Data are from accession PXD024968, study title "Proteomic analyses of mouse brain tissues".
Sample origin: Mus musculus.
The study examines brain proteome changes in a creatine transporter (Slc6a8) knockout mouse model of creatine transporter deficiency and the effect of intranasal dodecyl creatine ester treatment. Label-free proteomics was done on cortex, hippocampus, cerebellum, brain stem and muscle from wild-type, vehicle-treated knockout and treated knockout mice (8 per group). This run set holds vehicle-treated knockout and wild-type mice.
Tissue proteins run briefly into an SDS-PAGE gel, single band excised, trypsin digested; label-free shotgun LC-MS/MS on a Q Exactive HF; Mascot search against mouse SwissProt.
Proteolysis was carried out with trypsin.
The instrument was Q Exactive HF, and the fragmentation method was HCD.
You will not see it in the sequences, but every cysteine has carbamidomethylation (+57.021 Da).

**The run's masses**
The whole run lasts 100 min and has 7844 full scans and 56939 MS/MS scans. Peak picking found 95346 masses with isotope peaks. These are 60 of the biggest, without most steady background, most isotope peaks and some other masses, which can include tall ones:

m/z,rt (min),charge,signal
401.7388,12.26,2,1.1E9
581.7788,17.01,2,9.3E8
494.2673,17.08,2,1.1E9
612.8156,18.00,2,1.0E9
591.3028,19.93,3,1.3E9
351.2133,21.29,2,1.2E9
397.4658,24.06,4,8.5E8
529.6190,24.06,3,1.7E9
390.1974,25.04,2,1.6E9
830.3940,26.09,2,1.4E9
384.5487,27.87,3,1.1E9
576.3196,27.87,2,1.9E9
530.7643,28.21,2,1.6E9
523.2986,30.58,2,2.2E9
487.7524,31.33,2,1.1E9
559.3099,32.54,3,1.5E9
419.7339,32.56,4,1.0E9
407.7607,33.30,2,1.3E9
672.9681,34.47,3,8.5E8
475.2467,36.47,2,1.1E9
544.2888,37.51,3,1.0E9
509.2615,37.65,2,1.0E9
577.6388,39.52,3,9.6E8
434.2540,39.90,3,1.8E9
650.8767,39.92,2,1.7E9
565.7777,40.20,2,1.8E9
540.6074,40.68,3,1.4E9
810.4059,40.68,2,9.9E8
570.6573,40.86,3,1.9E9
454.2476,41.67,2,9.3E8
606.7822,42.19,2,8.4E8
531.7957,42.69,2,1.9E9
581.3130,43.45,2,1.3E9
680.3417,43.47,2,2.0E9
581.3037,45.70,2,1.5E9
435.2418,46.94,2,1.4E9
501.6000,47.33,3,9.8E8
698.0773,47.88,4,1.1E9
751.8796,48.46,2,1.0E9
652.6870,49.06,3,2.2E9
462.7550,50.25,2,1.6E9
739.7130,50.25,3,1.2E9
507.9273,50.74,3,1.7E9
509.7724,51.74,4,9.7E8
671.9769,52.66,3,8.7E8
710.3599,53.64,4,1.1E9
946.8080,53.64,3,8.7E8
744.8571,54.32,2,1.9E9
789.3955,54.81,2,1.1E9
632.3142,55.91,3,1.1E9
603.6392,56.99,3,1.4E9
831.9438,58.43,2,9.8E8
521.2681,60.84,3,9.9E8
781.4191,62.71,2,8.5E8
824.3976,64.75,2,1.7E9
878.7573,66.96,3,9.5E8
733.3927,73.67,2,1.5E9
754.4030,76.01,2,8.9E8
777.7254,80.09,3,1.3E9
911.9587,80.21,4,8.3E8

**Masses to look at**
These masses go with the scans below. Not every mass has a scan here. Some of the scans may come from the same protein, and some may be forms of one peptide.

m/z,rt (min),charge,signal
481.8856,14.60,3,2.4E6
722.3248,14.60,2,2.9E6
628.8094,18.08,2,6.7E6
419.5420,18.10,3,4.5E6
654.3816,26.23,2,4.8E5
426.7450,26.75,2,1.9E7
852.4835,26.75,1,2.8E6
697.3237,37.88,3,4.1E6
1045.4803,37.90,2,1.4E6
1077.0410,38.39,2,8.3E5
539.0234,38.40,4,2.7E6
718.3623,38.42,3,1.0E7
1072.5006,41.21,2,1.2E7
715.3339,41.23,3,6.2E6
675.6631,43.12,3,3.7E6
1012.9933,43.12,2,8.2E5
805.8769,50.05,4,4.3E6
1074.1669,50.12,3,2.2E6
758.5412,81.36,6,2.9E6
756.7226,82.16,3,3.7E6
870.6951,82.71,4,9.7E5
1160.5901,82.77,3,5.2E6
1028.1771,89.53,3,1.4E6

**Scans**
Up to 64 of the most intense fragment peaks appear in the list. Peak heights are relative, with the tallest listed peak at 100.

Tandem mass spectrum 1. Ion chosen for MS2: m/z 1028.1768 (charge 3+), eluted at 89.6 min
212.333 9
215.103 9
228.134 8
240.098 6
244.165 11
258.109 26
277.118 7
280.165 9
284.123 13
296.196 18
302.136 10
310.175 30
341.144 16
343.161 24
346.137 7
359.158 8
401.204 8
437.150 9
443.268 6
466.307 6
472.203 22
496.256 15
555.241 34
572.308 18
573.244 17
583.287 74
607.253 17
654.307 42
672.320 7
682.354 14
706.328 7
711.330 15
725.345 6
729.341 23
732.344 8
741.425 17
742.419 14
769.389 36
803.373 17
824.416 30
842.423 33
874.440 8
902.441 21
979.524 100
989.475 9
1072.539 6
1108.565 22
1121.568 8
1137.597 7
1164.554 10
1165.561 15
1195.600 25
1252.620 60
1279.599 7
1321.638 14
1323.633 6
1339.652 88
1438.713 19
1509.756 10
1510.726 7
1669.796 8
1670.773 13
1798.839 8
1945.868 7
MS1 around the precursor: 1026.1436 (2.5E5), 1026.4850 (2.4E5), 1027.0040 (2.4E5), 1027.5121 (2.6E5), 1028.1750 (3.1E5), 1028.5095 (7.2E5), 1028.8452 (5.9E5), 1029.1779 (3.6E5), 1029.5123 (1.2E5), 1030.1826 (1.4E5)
Peak annotations: b2 (215.103); int VQ (228.134); int QE-H2O (240.098); int QE (258.109); int FE (277.118); int PVV (296.196); y2 (310.175); int QET-H2O (341.144); b3 (343.161); int QET (359.158); int FEC (437.150); int PVVF (443.268); b4 (472.203); y3 (496.256); b5-H2O (555.241); int PVVFE (572.308); y4 (583.287); b6-H2O (654.307); b6 (672.320); y5 (682.354); b7-H2O (711.330); b7 (729.341); y6 (769.389); b8-H2O (824.416); b8 (842.423); y8 (979.524); y9 (1108.565); y10 (1195.600); y11 (1252.620); y12-H2O (1321.638); y12 (1339.652); y13 (1438.713); y14 (1509.756); y15 (1669.796); y16 (1798.839)
Putative peptide: DVQETVGLPVVFECAVSGSEPISVSWYK (confident, 99%)

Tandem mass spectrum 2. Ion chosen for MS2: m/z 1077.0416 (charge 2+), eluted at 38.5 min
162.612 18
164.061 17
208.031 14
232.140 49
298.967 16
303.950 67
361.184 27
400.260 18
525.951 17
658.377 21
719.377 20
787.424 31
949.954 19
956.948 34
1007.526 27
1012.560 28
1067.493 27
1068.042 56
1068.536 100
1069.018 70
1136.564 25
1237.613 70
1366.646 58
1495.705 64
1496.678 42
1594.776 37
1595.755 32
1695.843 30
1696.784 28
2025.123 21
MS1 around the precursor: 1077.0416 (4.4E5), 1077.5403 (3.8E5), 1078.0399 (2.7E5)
Peak annotations: y2 (232.140); y3 (361.184); b6 (658.377); b7 (787.424); y9 (1007.526); precursor-H2O++ (1068.042); precursor-NH3++ (1068.536); y10 (1136.564); y11 (1237.613); y12 (1366.646); y13 (1495.705); y14 (1594.776); y15 (1695.843)
Putative peptide: KLSETVEETEGNSFKLEGR (confident, 99%)

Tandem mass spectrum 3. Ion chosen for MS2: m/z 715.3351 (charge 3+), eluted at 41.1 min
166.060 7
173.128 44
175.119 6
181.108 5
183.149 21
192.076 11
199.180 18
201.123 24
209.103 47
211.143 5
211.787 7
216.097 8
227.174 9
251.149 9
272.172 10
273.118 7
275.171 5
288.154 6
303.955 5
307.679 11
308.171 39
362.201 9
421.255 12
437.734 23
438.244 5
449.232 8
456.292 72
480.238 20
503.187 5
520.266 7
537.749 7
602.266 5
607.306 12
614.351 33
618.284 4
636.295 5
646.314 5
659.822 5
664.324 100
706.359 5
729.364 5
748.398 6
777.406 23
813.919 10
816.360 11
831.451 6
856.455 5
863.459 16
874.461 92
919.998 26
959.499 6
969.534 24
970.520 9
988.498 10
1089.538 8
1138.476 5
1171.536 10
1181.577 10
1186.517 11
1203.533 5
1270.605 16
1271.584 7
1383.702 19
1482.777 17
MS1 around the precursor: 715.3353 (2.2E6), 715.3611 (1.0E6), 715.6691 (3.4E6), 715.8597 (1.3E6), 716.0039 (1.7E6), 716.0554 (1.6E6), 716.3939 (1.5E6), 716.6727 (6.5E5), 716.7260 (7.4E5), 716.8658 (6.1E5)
Peak annotations: a2 (173.128); b2 (201.123); int GSA (216.097); int SGQ (273.118); y3 (275.171); b3 (288.154); y4 (362.201); y10++ (437.734); y5 (449.232); y6 (520.266); y7 (607.306); b6-H2O (618.284); b6 (636.295); y8-H2O (646.314); y8 (664.324); y9 (777.406); y10-H2O (856.455); y10 (874.461); y11 (988.498); y12 (1089.538); b11-H2O (1138.476)
Putative peptide: SLSGQYSCTATNPIGSASSGAK (confident, 99%)

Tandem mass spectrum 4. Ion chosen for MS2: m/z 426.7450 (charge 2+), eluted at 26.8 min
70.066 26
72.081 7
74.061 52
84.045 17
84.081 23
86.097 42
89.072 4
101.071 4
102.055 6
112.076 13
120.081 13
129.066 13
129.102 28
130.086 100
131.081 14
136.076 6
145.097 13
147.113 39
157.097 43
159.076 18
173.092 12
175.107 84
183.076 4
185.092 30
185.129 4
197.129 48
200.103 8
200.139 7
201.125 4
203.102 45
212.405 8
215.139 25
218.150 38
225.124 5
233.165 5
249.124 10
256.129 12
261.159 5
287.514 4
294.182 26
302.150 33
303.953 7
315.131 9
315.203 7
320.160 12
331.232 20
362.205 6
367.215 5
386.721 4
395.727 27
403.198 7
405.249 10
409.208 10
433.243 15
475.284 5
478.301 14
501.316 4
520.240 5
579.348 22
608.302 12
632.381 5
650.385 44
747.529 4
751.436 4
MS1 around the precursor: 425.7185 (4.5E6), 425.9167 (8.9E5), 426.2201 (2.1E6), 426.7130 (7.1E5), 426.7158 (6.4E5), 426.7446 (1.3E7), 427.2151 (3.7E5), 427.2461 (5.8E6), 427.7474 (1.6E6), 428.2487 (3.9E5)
Peak annotations: a1 (74.061); Imm-K-NH3 (84.081); Imm-L/I (86.097); Imm-F (120.081); y1-H2O (129.102); y1-NH3 (130.086); int TA-CO (145.097); y1 (147.113); int TA (173.092); a2 (175.107); b2-H2O (185.092); int IA (185.129); y2-H2O (200.139); y2-NH3 (201.125); b2 (203.102); y2 (218.150); int FI-CO (233.165); int TF (249.124); b3-H2O (256.129); int FI (261.159); int ATF-H2O (302.150); int ATF (320.160); y3 (331.232); int TFI (362.205); y7-H2O++ (367.215); int ATFI (433.243); y4 (478.301); y5 (579.348); y6-H2O (632.381); y6 (650.385); y7 (751.436)
Putative peptide: TTATFIAK (confident, 99%)

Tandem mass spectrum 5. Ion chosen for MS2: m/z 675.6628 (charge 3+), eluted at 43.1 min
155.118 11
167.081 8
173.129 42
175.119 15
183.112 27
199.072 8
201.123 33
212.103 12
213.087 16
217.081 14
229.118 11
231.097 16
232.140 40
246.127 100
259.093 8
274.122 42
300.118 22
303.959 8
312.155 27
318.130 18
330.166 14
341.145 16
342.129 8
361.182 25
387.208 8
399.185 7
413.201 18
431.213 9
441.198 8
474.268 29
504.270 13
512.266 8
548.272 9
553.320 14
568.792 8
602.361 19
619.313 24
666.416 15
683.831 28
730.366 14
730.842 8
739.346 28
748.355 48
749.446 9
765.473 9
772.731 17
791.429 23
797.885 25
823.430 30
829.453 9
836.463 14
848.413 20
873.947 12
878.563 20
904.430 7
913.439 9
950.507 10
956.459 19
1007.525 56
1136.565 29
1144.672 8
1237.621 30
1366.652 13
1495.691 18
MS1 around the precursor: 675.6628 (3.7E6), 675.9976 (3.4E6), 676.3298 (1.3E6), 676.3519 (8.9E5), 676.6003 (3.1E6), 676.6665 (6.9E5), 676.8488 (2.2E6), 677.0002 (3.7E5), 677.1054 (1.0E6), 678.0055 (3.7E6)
Against scan 2, the neutral mass is about 128.10 Da lighter. Recurring here: scan 2's y2, y3, y9, y10, y11, y12 and y13.
Peak annotations: a2 (173.129); y1 (175.119); b2-H2O (183.112); int SE-H2O (199.072); b2 (201.123); int ET-H2O (213.087); int SE (217.081); int VE (229.118); int ET (231.097); y2 (232.140); int EE (259.093); int SET-H2O (300.118); b3-H2O (312.155); int SET (318.130); b3 (330.166); y3 (361.182); b4-H2O (413.201); b4 (431.213); y4 (474.268); y9++ (504.270); b5-H2O (512.266); y10++ (568.792); y5 (602.361); y11++ (619.313); y12++ (683.831); y13-H2O++ (739.346); y13++ (748.355); y14++ (797.885); y7 (836.463); y15++ (848.413); y16-NH3++ (904.430); y8 (950.507); y17++ (956.459); y9 (1007.525); y10 (1136.565); y11 (1237.621); y12 (1366.652); y13 (1495.691)
Putative peptide: LSETVEETEGNSFKLEGR (confident, 99%)

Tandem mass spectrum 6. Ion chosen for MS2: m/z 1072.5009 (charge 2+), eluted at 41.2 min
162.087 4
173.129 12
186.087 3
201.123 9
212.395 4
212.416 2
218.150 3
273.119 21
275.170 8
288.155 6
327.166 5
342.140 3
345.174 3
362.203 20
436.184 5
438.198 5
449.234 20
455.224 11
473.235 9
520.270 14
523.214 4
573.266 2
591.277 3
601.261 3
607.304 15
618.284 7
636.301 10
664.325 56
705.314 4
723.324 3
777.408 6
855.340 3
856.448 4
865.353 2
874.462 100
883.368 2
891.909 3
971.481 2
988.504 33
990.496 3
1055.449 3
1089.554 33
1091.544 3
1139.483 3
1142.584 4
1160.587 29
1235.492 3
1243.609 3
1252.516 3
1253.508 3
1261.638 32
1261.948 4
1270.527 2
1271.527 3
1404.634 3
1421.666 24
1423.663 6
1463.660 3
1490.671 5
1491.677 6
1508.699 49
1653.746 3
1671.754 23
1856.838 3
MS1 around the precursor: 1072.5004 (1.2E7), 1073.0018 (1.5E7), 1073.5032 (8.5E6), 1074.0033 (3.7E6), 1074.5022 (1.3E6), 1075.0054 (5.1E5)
The same neutral mass as scan 3, at another charge and at about the same time. Recurring here: that scan's y5, y6, y7, y8, y9, y10, y11 and y12.
Peak annotations: a2 (173.129); int GQ (186.087); b2 (201.123); y2 (218.150); int SGQ (273.119); y3 (275.170); b3 (288.155); b4-H2O (327.166); b4 (345.174); y4 (362.203); int SGQY (436.184); y5 (449.234); b5-H2O (455.224); b5 (473.235); y6 (520.270); y7 (607.304); b6-H2O (618.284); b6 (636.301); y8 (664.325); b7-H2O (705.314); b7 (723.324); y9 (777.408); y10-H2O (856.448); b8-H2O (865.353); y10 (874.462); b8 (883.368); y11-NH3 (971.481); y11 (988.504); b10 (1055.449); y12 (1089.554); y13-H2O (1142.584); y13 (1160.587); b12-H2O (1252.516); b12-NH3 (1253.508); y14 (1261.638); b12 (1270.527); b12 isotope (1271.527); y15-NH3 (1404.634); y15 (1421.666); y16-NH3 (1491.677); y16 (1508.699); y17-H2O (1653.746); y17 (1671.754); y19 (1856.838)
Putative peptide: SLSGQYSCTATNPIGSASSGAK (confident, 99%)

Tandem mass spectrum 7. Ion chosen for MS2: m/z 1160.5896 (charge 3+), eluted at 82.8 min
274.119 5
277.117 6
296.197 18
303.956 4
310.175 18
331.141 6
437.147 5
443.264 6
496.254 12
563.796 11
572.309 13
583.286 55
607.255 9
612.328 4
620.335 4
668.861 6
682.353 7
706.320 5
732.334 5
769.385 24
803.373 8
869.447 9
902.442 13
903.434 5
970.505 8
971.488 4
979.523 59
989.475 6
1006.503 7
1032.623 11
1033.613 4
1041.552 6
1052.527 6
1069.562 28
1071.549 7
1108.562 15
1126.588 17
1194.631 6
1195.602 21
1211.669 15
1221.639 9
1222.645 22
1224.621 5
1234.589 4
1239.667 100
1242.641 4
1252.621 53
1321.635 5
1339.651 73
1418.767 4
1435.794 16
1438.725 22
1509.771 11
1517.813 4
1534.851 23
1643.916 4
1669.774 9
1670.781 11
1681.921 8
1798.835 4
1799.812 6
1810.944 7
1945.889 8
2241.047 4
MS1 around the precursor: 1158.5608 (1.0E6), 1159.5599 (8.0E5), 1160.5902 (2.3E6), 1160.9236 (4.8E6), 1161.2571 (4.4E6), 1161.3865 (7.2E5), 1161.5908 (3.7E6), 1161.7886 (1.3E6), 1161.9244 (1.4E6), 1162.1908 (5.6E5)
Relative to scan 1, this peptide measures about 397.24 Da heavier. Recurring here: that scan's y9, y10, y11, y12, y13, y14, y15 and y16. Shifted by that mass: scan 1's b4 to 869.447 (b7 here), b6 to 1069.562 (b9 here), b7 to 1126.588 (b10 here), b8 to 1239.667 (b11 here).
Peak annotations: int SW (274.119); int FE (277.117); int PVV (296.197); y2 (310.175); int CAV (331.141); int FEC (437.147); int PVVF (443.264); y3 (496.254); b10++ (563.796); int PVVFE (572.309); y4 (583.286); b11++ (620.335); b12++ (668.861); y5 (682.353); int PVVFEC (732.334); y6 (769.385); b7 (869.447); b8 (970.505); y8 (979.523); b9-NH3 (1052.527); b9 (1069.562); y9 (1108.562); b10 (1126.588); y10 (1195.602); a11 (1211.669); b11-H2O (1221.639); b11-NH3 (1222.645); y11-H2O (1234.589); b11 (1239.667); y11 (1252.621); y12-H2O (1321.635); y12 (1339.651); b13-NH3 (1418.767); b13 (1435.794); y13 (1438.725); y14 (1509.771); b14-NH3 (1517.813); b14 (1534.851); y15 (1669.774); y15 isotope (1670.781); b15 (1681.921); y16 (1798.835); b16 (1810.944); y17 (1945.889); y20 (2241.047)
Putative peptide: QLRDVQETVGLPVVFECAVSGSEPISVSWYK (confident, 99%)

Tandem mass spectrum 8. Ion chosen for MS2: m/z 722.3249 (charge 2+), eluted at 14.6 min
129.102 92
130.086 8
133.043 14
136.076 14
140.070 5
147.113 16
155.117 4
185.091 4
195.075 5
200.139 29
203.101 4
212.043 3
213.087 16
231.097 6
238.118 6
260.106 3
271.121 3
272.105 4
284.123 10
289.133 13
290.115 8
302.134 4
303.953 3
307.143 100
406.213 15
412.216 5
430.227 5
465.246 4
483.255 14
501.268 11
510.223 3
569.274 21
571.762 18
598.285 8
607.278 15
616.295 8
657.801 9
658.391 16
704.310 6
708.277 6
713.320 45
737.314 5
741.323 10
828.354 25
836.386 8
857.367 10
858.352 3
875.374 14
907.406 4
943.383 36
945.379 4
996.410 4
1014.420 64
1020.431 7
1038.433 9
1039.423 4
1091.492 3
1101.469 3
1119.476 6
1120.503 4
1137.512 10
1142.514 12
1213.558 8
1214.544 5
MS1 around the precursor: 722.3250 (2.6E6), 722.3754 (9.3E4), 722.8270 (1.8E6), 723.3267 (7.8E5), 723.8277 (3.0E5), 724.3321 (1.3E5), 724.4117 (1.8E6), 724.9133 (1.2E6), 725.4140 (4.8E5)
Peak annotations: y1-H2O (129.102); y1-NH3 (130.086); Imm-C(cam) (133.043); Imm-Y (136.076); y1 (147.113); int AK (200.139); a2 (203.101); b2-H2O (213.087); b2 (231.097); int VC (260.106); b3-H2O (284.123); y2-H2O (289.133); y2-NH3 (290.115); b3 (302.134); y2 (307.143); y3 (406.213); b4-H2O (412.216); b4 (430.227); b5-H2O (483.255); b5 (501.268); y4 (569.274); y10++ (571.762); b6-H2O (598.285); y11++ (607.278); b6 (616.295); y12++ (657.801); precursor-H2O++ (713.320); y6 (741.323); y7 (828.354); b9-H2O (857.367); b9-NH3 (858.352); b9 (875.374); y8 (943.383); y9-H2O (996.410); y9 (1014.420); b10-H2O (1020.431); b10 (1038.433); b11 (1137.512); y10 (1142.514); y11 (1213.558)
Putative peptide: ETAKADSGDYVCK (confident, 99%)

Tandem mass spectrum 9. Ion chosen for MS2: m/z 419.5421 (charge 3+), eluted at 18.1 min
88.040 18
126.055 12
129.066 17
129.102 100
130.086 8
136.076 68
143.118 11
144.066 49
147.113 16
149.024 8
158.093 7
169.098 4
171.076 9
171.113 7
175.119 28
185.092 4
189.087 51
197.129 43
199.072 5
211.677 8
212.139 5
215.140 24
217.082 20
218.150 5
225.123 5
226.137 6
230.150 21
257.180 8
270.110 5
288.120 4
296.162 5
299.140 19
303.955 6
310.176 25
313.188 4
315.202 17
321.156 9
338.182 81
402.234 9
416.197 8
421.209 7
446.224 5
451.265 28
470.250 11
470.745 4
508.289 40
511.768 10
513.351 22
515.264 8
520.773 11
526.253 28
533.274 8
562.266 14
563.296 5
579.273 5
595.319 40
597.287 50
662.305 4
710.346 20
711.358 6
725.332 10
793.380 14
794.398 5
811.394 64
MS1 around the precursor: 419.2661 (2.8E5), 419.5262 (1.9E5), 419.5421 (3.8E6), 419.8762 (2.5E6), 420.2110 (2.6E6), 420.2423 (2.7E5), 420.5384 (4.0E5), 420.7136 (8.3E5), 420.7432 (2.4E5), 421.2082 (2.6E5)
Peak annotations: a1 (88.040); Imm-Y (136.076); int GL-CO (143.118); y1-NH3 (158.093); int GL (171.113); y1 (175.119); a2 (189.087); b2-H2O (199.072); int TK-H2O (212.139); b2 (217.082); y3++ (226.137); int TK (230.150); y2-NH3 (321.156); y2 (338.182); int SGLY (421.209); b4 (446.224); y3 (451.265); y8++ (470.250); y4 (508.289); y9-H2O++ (511.768); y9++ (520.773); y5 (595.319); b6 (662.305); y6 (710.346); y7-H2O (793.380); y7 (811.394)
Putative peptide: DTTKTDSGLYR (confident, 99%)
Probable co-eluting peptide: KSMSVYCSPAK (3+), giving y1 (147.113); y2 (218.150); y3 (315.202); y4 (402.234); b5 (533.274); y5 (562.266); y6 (725.332)

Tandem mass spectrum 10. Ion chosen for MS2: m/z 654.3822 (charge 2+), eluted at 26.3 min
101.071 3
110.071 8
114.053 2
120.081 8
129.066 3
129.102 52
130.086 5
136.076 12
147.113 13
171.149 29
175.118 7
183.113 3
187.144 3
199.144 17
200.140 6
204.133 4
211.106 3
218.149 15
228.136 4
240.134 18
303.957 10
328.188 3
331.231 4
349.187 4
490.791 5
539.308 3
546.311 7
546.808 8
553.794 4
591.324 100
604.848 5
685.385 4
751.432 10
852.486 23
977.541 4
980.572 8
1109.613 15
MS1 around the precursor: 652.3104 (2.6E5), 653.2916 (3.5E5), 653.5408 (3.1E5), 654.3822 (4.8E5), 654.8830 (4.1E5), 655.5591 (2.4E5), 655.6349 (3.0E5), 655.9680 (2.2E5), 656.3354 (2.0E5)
Against scan 4, this peptide measures about 455.27 Da heavier. Shared peaks include scan 4's y1, y2, y3 and y7.
Peak annotations: Imm-F (120.081); y1-H2O (129.102); y1-NH3 (130.086); y1 (147.113); a2 (171.149); b2 (199.144); y2-H2O (200.140); y2 (218.149); b3 (328.188); y3 (331.231); y9++ (490.791); y10-H2O++ (546.311); y10-NH3++ (546.808); y11++ (604.848); y7 (751.432); y8 (852.486); b9 (977.541); y9 (980.572); y10 (1109.613)
Putative peptide: VVEKTTATFIAK (confident, 99%)

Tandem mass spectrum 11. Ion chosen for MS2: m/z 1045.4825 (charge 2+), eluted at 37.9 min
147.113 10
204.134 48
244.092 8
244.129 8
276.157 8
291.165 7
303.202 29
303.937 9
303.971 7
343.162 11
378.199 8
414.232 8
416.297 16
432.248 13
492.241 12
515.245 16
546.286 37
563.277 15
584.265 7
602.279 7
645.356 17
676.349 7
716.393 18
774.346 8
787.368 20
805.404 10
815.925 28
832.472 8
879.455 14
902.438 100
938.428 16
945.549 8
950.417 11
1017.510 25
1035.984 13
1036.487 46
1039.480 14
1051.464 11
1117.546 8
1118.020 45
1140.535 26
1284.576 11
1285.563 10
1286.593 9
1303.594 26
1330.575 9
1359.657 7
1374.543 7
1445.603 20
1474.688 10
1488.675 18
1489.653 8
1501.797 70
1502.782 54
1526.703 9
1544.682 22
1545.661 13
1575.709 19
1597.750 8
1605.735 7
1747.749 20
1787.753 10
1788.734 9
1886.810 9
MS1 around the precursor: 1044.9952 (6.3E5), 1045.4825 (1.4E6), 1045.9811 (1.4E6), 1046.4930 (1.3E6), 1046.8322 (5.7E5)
Peak annotations: y1 (147.113); y2 (204.134); int NE (244.092); int DK (244.129); y3 (303.202); int VNE (343.162); y4-H2O (414.232); y4 (432.248); b5 (515.245); y5 (546.286); b6-H2O (584.265); b6 (602.279); y6 (645.356); y7 (716.393); y8 (879.455); y17++ (938.428); b9 (950.417); y9 (1039.480); b10 (1051.464); y10 (1140.535); y11 (1303.594); b12 (1374.543); b13 (1445.603); y13 (1488.675); b14 (1544.682); y14 (1575.709); y16 (1747.749); b16 (1787.753); b17 (1886.810)
Putative peptide: VDKGDSGQYTCYAVNEVGK (confident, 99%)

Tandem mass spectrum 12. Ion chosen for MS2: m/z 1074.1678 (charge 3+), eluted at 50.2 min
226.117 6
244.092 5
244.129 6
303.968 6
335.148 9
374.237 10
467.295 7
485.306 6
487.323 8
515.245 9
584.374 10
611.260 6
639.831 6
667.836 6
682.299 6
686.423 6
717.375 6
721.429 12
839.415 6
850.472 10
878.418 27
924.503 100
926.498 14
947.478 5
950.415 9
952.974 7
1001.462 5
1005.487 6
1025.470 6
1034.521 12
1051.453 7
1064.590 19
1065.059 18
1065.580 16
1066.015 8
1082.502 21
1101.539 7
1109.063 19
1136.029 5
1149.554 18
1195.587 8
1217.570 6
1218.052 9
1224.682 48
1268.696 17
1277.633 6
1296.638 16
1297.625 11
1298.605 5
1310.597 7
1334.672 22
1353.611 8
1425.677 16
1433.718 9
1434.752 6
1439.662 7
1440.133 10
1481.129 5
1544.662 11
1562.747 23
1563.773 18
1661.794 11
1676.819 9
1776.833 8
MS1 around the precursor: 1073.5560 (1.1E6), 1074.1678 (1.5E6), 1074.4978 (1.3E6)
Against scan 11, this peptide measures about 1130.53 Da heavier. The peaks in common include that scan's b5, b9, b10 and b14. Shifted by that mass: that scan's y1 to 1277.633 (y11 here), y2 to 1334.672 (y12 here), y3 to 1433.718 (y13 here), y4 to 1562.747 (y14 here), y5 to 1676.819 (y15 here).
Peak annotations: y3 (374.237); y4 (487.323); b5 (515.245); y12++ (667.836); y6 (686.423); y13++ (717.375); y8 (947.478); b9 (950.415); y18++ (1005.487); y9 (1034.521); b10 (1051.453); y20++ (1136.029); y10 (1149.554); y21++ (1217.570); y11 (1277.633); y12 (1334.672); y24++ (1353.611); y13 (1433.718); y26++ (1439.662); b27++ (1481.129); b14 (1544.662); y14 (1562.747); y15 (1676.819)
Putative peptide: VDKGDSGQYTCYAVNEVGKDSCTAQLNIK (confident, 99%)
Probable co-eluting peptide: KLKDVHETLGFPVAFECR (2+), giving y2 (335.148); b4 (485.306); b5 (584.374); y4 (611.260); b6 (721.429); b7 (850.472); y7 (878.418); y9 (1082.502); y10 (1195.587); b11 (1268.696); y11 (1296.638); y12 (1425.677); y14 (1661.794); y15 (1776.833)

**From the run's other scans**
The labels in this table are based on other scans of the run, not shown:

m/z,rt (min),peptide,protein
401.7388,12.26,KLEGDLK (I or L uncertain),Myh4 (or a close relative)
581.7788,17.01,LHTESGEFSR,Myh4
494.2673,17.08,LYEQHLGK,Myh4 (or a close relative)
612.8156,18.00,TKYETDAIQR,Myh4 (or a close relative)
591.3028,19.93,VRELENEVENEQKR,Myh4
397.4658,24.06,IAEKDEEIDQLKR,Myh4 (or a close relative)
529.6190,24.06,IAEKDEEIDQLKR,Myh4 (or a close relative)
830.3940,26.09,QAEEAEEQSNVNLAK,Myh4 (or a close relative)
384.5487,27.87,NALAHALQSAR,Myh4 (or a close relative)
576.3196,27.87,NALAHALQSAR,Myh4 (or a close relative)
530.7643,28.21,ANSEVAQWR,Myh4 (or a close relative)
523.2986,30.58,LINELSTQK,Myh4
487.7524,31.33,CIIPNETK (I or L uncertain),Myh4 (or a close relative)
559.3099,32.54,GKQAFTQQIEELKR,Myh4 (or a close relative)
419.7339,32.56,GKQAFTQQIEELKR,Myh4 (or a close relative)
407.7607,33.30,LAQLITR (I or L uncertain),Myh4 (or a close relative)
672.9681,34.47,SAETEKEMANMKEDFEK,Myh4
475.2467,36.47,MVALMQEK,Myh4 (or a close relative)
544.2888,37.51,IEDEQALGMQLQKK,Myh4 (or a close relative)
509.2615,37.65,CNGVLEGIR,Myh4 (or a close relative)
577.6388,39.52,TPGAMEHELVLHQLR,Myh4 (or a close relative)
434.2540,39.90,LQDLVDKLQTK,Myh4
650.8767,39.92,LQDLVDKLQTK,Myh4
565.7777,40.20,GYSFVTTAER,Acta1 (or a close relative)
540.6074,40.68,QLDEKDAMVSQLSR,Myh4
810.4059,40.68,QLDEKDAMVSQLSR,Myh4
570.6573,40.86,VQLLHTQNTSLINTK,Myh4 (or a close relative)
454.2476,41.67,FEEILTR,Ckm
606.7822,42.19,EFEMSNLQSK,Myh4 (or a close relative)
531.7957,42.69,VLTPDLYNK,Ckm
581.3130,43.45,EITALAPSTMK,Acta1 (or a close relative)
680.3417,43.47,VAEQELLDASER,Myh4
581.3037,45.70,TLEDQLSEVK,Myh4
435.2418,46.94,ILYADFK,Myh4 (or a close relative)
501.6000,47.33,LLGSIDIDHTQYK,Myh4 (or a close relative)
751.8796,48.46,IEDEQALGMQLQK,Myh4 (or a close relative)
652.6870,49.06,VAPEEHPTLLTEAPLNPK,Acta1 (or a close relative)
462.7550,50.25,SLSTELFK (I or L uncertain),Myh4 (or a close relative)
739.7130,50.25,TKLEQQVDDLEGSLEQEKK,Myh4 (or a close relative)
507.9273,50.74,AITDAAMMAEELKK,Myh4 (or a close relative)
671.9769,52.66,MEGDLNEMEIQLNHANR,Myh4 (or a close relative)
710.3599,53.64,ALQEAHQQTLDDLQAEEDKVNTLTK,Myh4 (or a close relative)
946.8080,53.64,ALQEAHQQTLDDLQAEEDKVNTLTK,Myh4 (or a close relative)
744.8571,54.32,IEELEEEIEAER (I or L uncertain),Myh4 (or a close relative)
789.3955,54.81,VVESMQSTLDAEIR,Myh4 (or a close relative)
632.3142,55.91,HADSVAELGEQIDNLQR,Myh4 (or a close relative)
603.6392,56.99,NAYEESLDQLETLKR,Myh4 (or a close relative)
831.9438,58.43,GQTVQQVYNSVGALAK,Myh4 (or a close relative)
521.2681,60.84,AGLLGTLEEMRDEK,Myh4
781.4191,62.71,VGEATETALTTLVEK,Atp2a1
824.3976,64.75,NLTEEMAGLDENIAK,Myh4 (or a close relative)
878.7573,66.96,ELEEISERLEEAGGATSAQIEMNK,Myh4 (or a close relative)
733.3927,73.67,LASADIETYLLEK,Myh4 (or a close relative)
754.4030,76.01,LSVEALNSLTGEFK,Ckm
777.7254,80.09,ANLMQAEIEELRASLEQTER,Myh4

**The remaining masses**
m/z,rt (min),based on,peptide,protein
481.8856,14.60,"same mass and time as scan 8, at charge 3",ETAKADSGDYVCK,Ttn
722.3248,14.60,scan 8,ETAKADSGDYVCK,Ttn
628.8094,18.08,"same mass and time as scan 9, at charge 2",DTTKTDSGLYR,Ttn
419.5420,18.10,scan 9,DTTKTDSGLYR,Ttn
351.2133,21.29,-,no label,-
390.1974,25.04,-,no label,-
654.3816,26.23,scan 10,VVEKTTATFIAK,Ttn
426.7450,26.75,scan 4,TTATFIAK,Ttn
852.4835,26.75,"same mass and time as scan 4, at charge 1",TTATFIAK,Ttn
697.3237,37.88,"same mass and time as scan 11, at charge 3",VDKGDSGQYTCYAVNEVGK,Ttn
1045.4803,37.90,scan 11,VDKGDSGQYTCYAVNEVGK,Ttn
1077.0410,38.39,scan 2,KLSETVEETEGNSFKLEGR,Ttn
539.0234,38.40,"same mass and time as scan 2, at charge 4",KLSETVEETEGNSFKLEGR,Ttn
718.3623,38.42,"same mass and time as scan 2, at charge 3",KLSETVEETEGNSFKLEGR,Ttn
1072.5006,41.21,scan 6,SLSGQYSCTATNPIGSASSGAK,Ttn
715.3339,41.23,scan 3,SLSGQYSCTATNPIGSASSGAK,Ttn
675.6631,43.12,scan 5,LSETVEETEGNSFKLEGR,Ttn
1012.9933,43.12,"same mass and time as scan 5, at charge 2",LSETVEETEGNSFKLEGR,Ttn
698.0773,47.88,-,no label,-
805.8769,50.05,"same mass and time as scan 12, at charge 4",VDKGDSGQYTCYAVNEVGKDSCTAQLNIK,Ttn
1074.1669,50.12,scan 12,VDKGDSGQYTCYAVNEVGKDSCTAQLNIK,Ttn
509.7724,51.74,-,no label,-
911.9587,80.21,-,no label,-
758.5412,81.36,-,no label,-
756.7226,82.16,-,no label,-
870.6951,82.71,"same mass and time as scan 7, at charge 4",QLRDVQETVGLPVVFECAVSGSEPISVSWYK,Ttn
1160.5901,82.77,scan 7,QLRDVQETVGLPVVFECAVSGSEPISVSWYK,Ttn
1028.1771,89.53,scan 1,DVQETVGLPVVFECAVSGSEPISVSWYK,Ttn

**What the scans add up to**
- Scans 1, 2, 3, 4, 5, 6, 7, 8, 9, 10, 11 and 12: 11 peptides of Titin (Ttn, A2ASS6). These scans cover residues 8950-8980, 9010-9031, 9103-9131, 9142-9160, 9295-9307, 9353-9364 and 9404-9414 of its 35213 residues.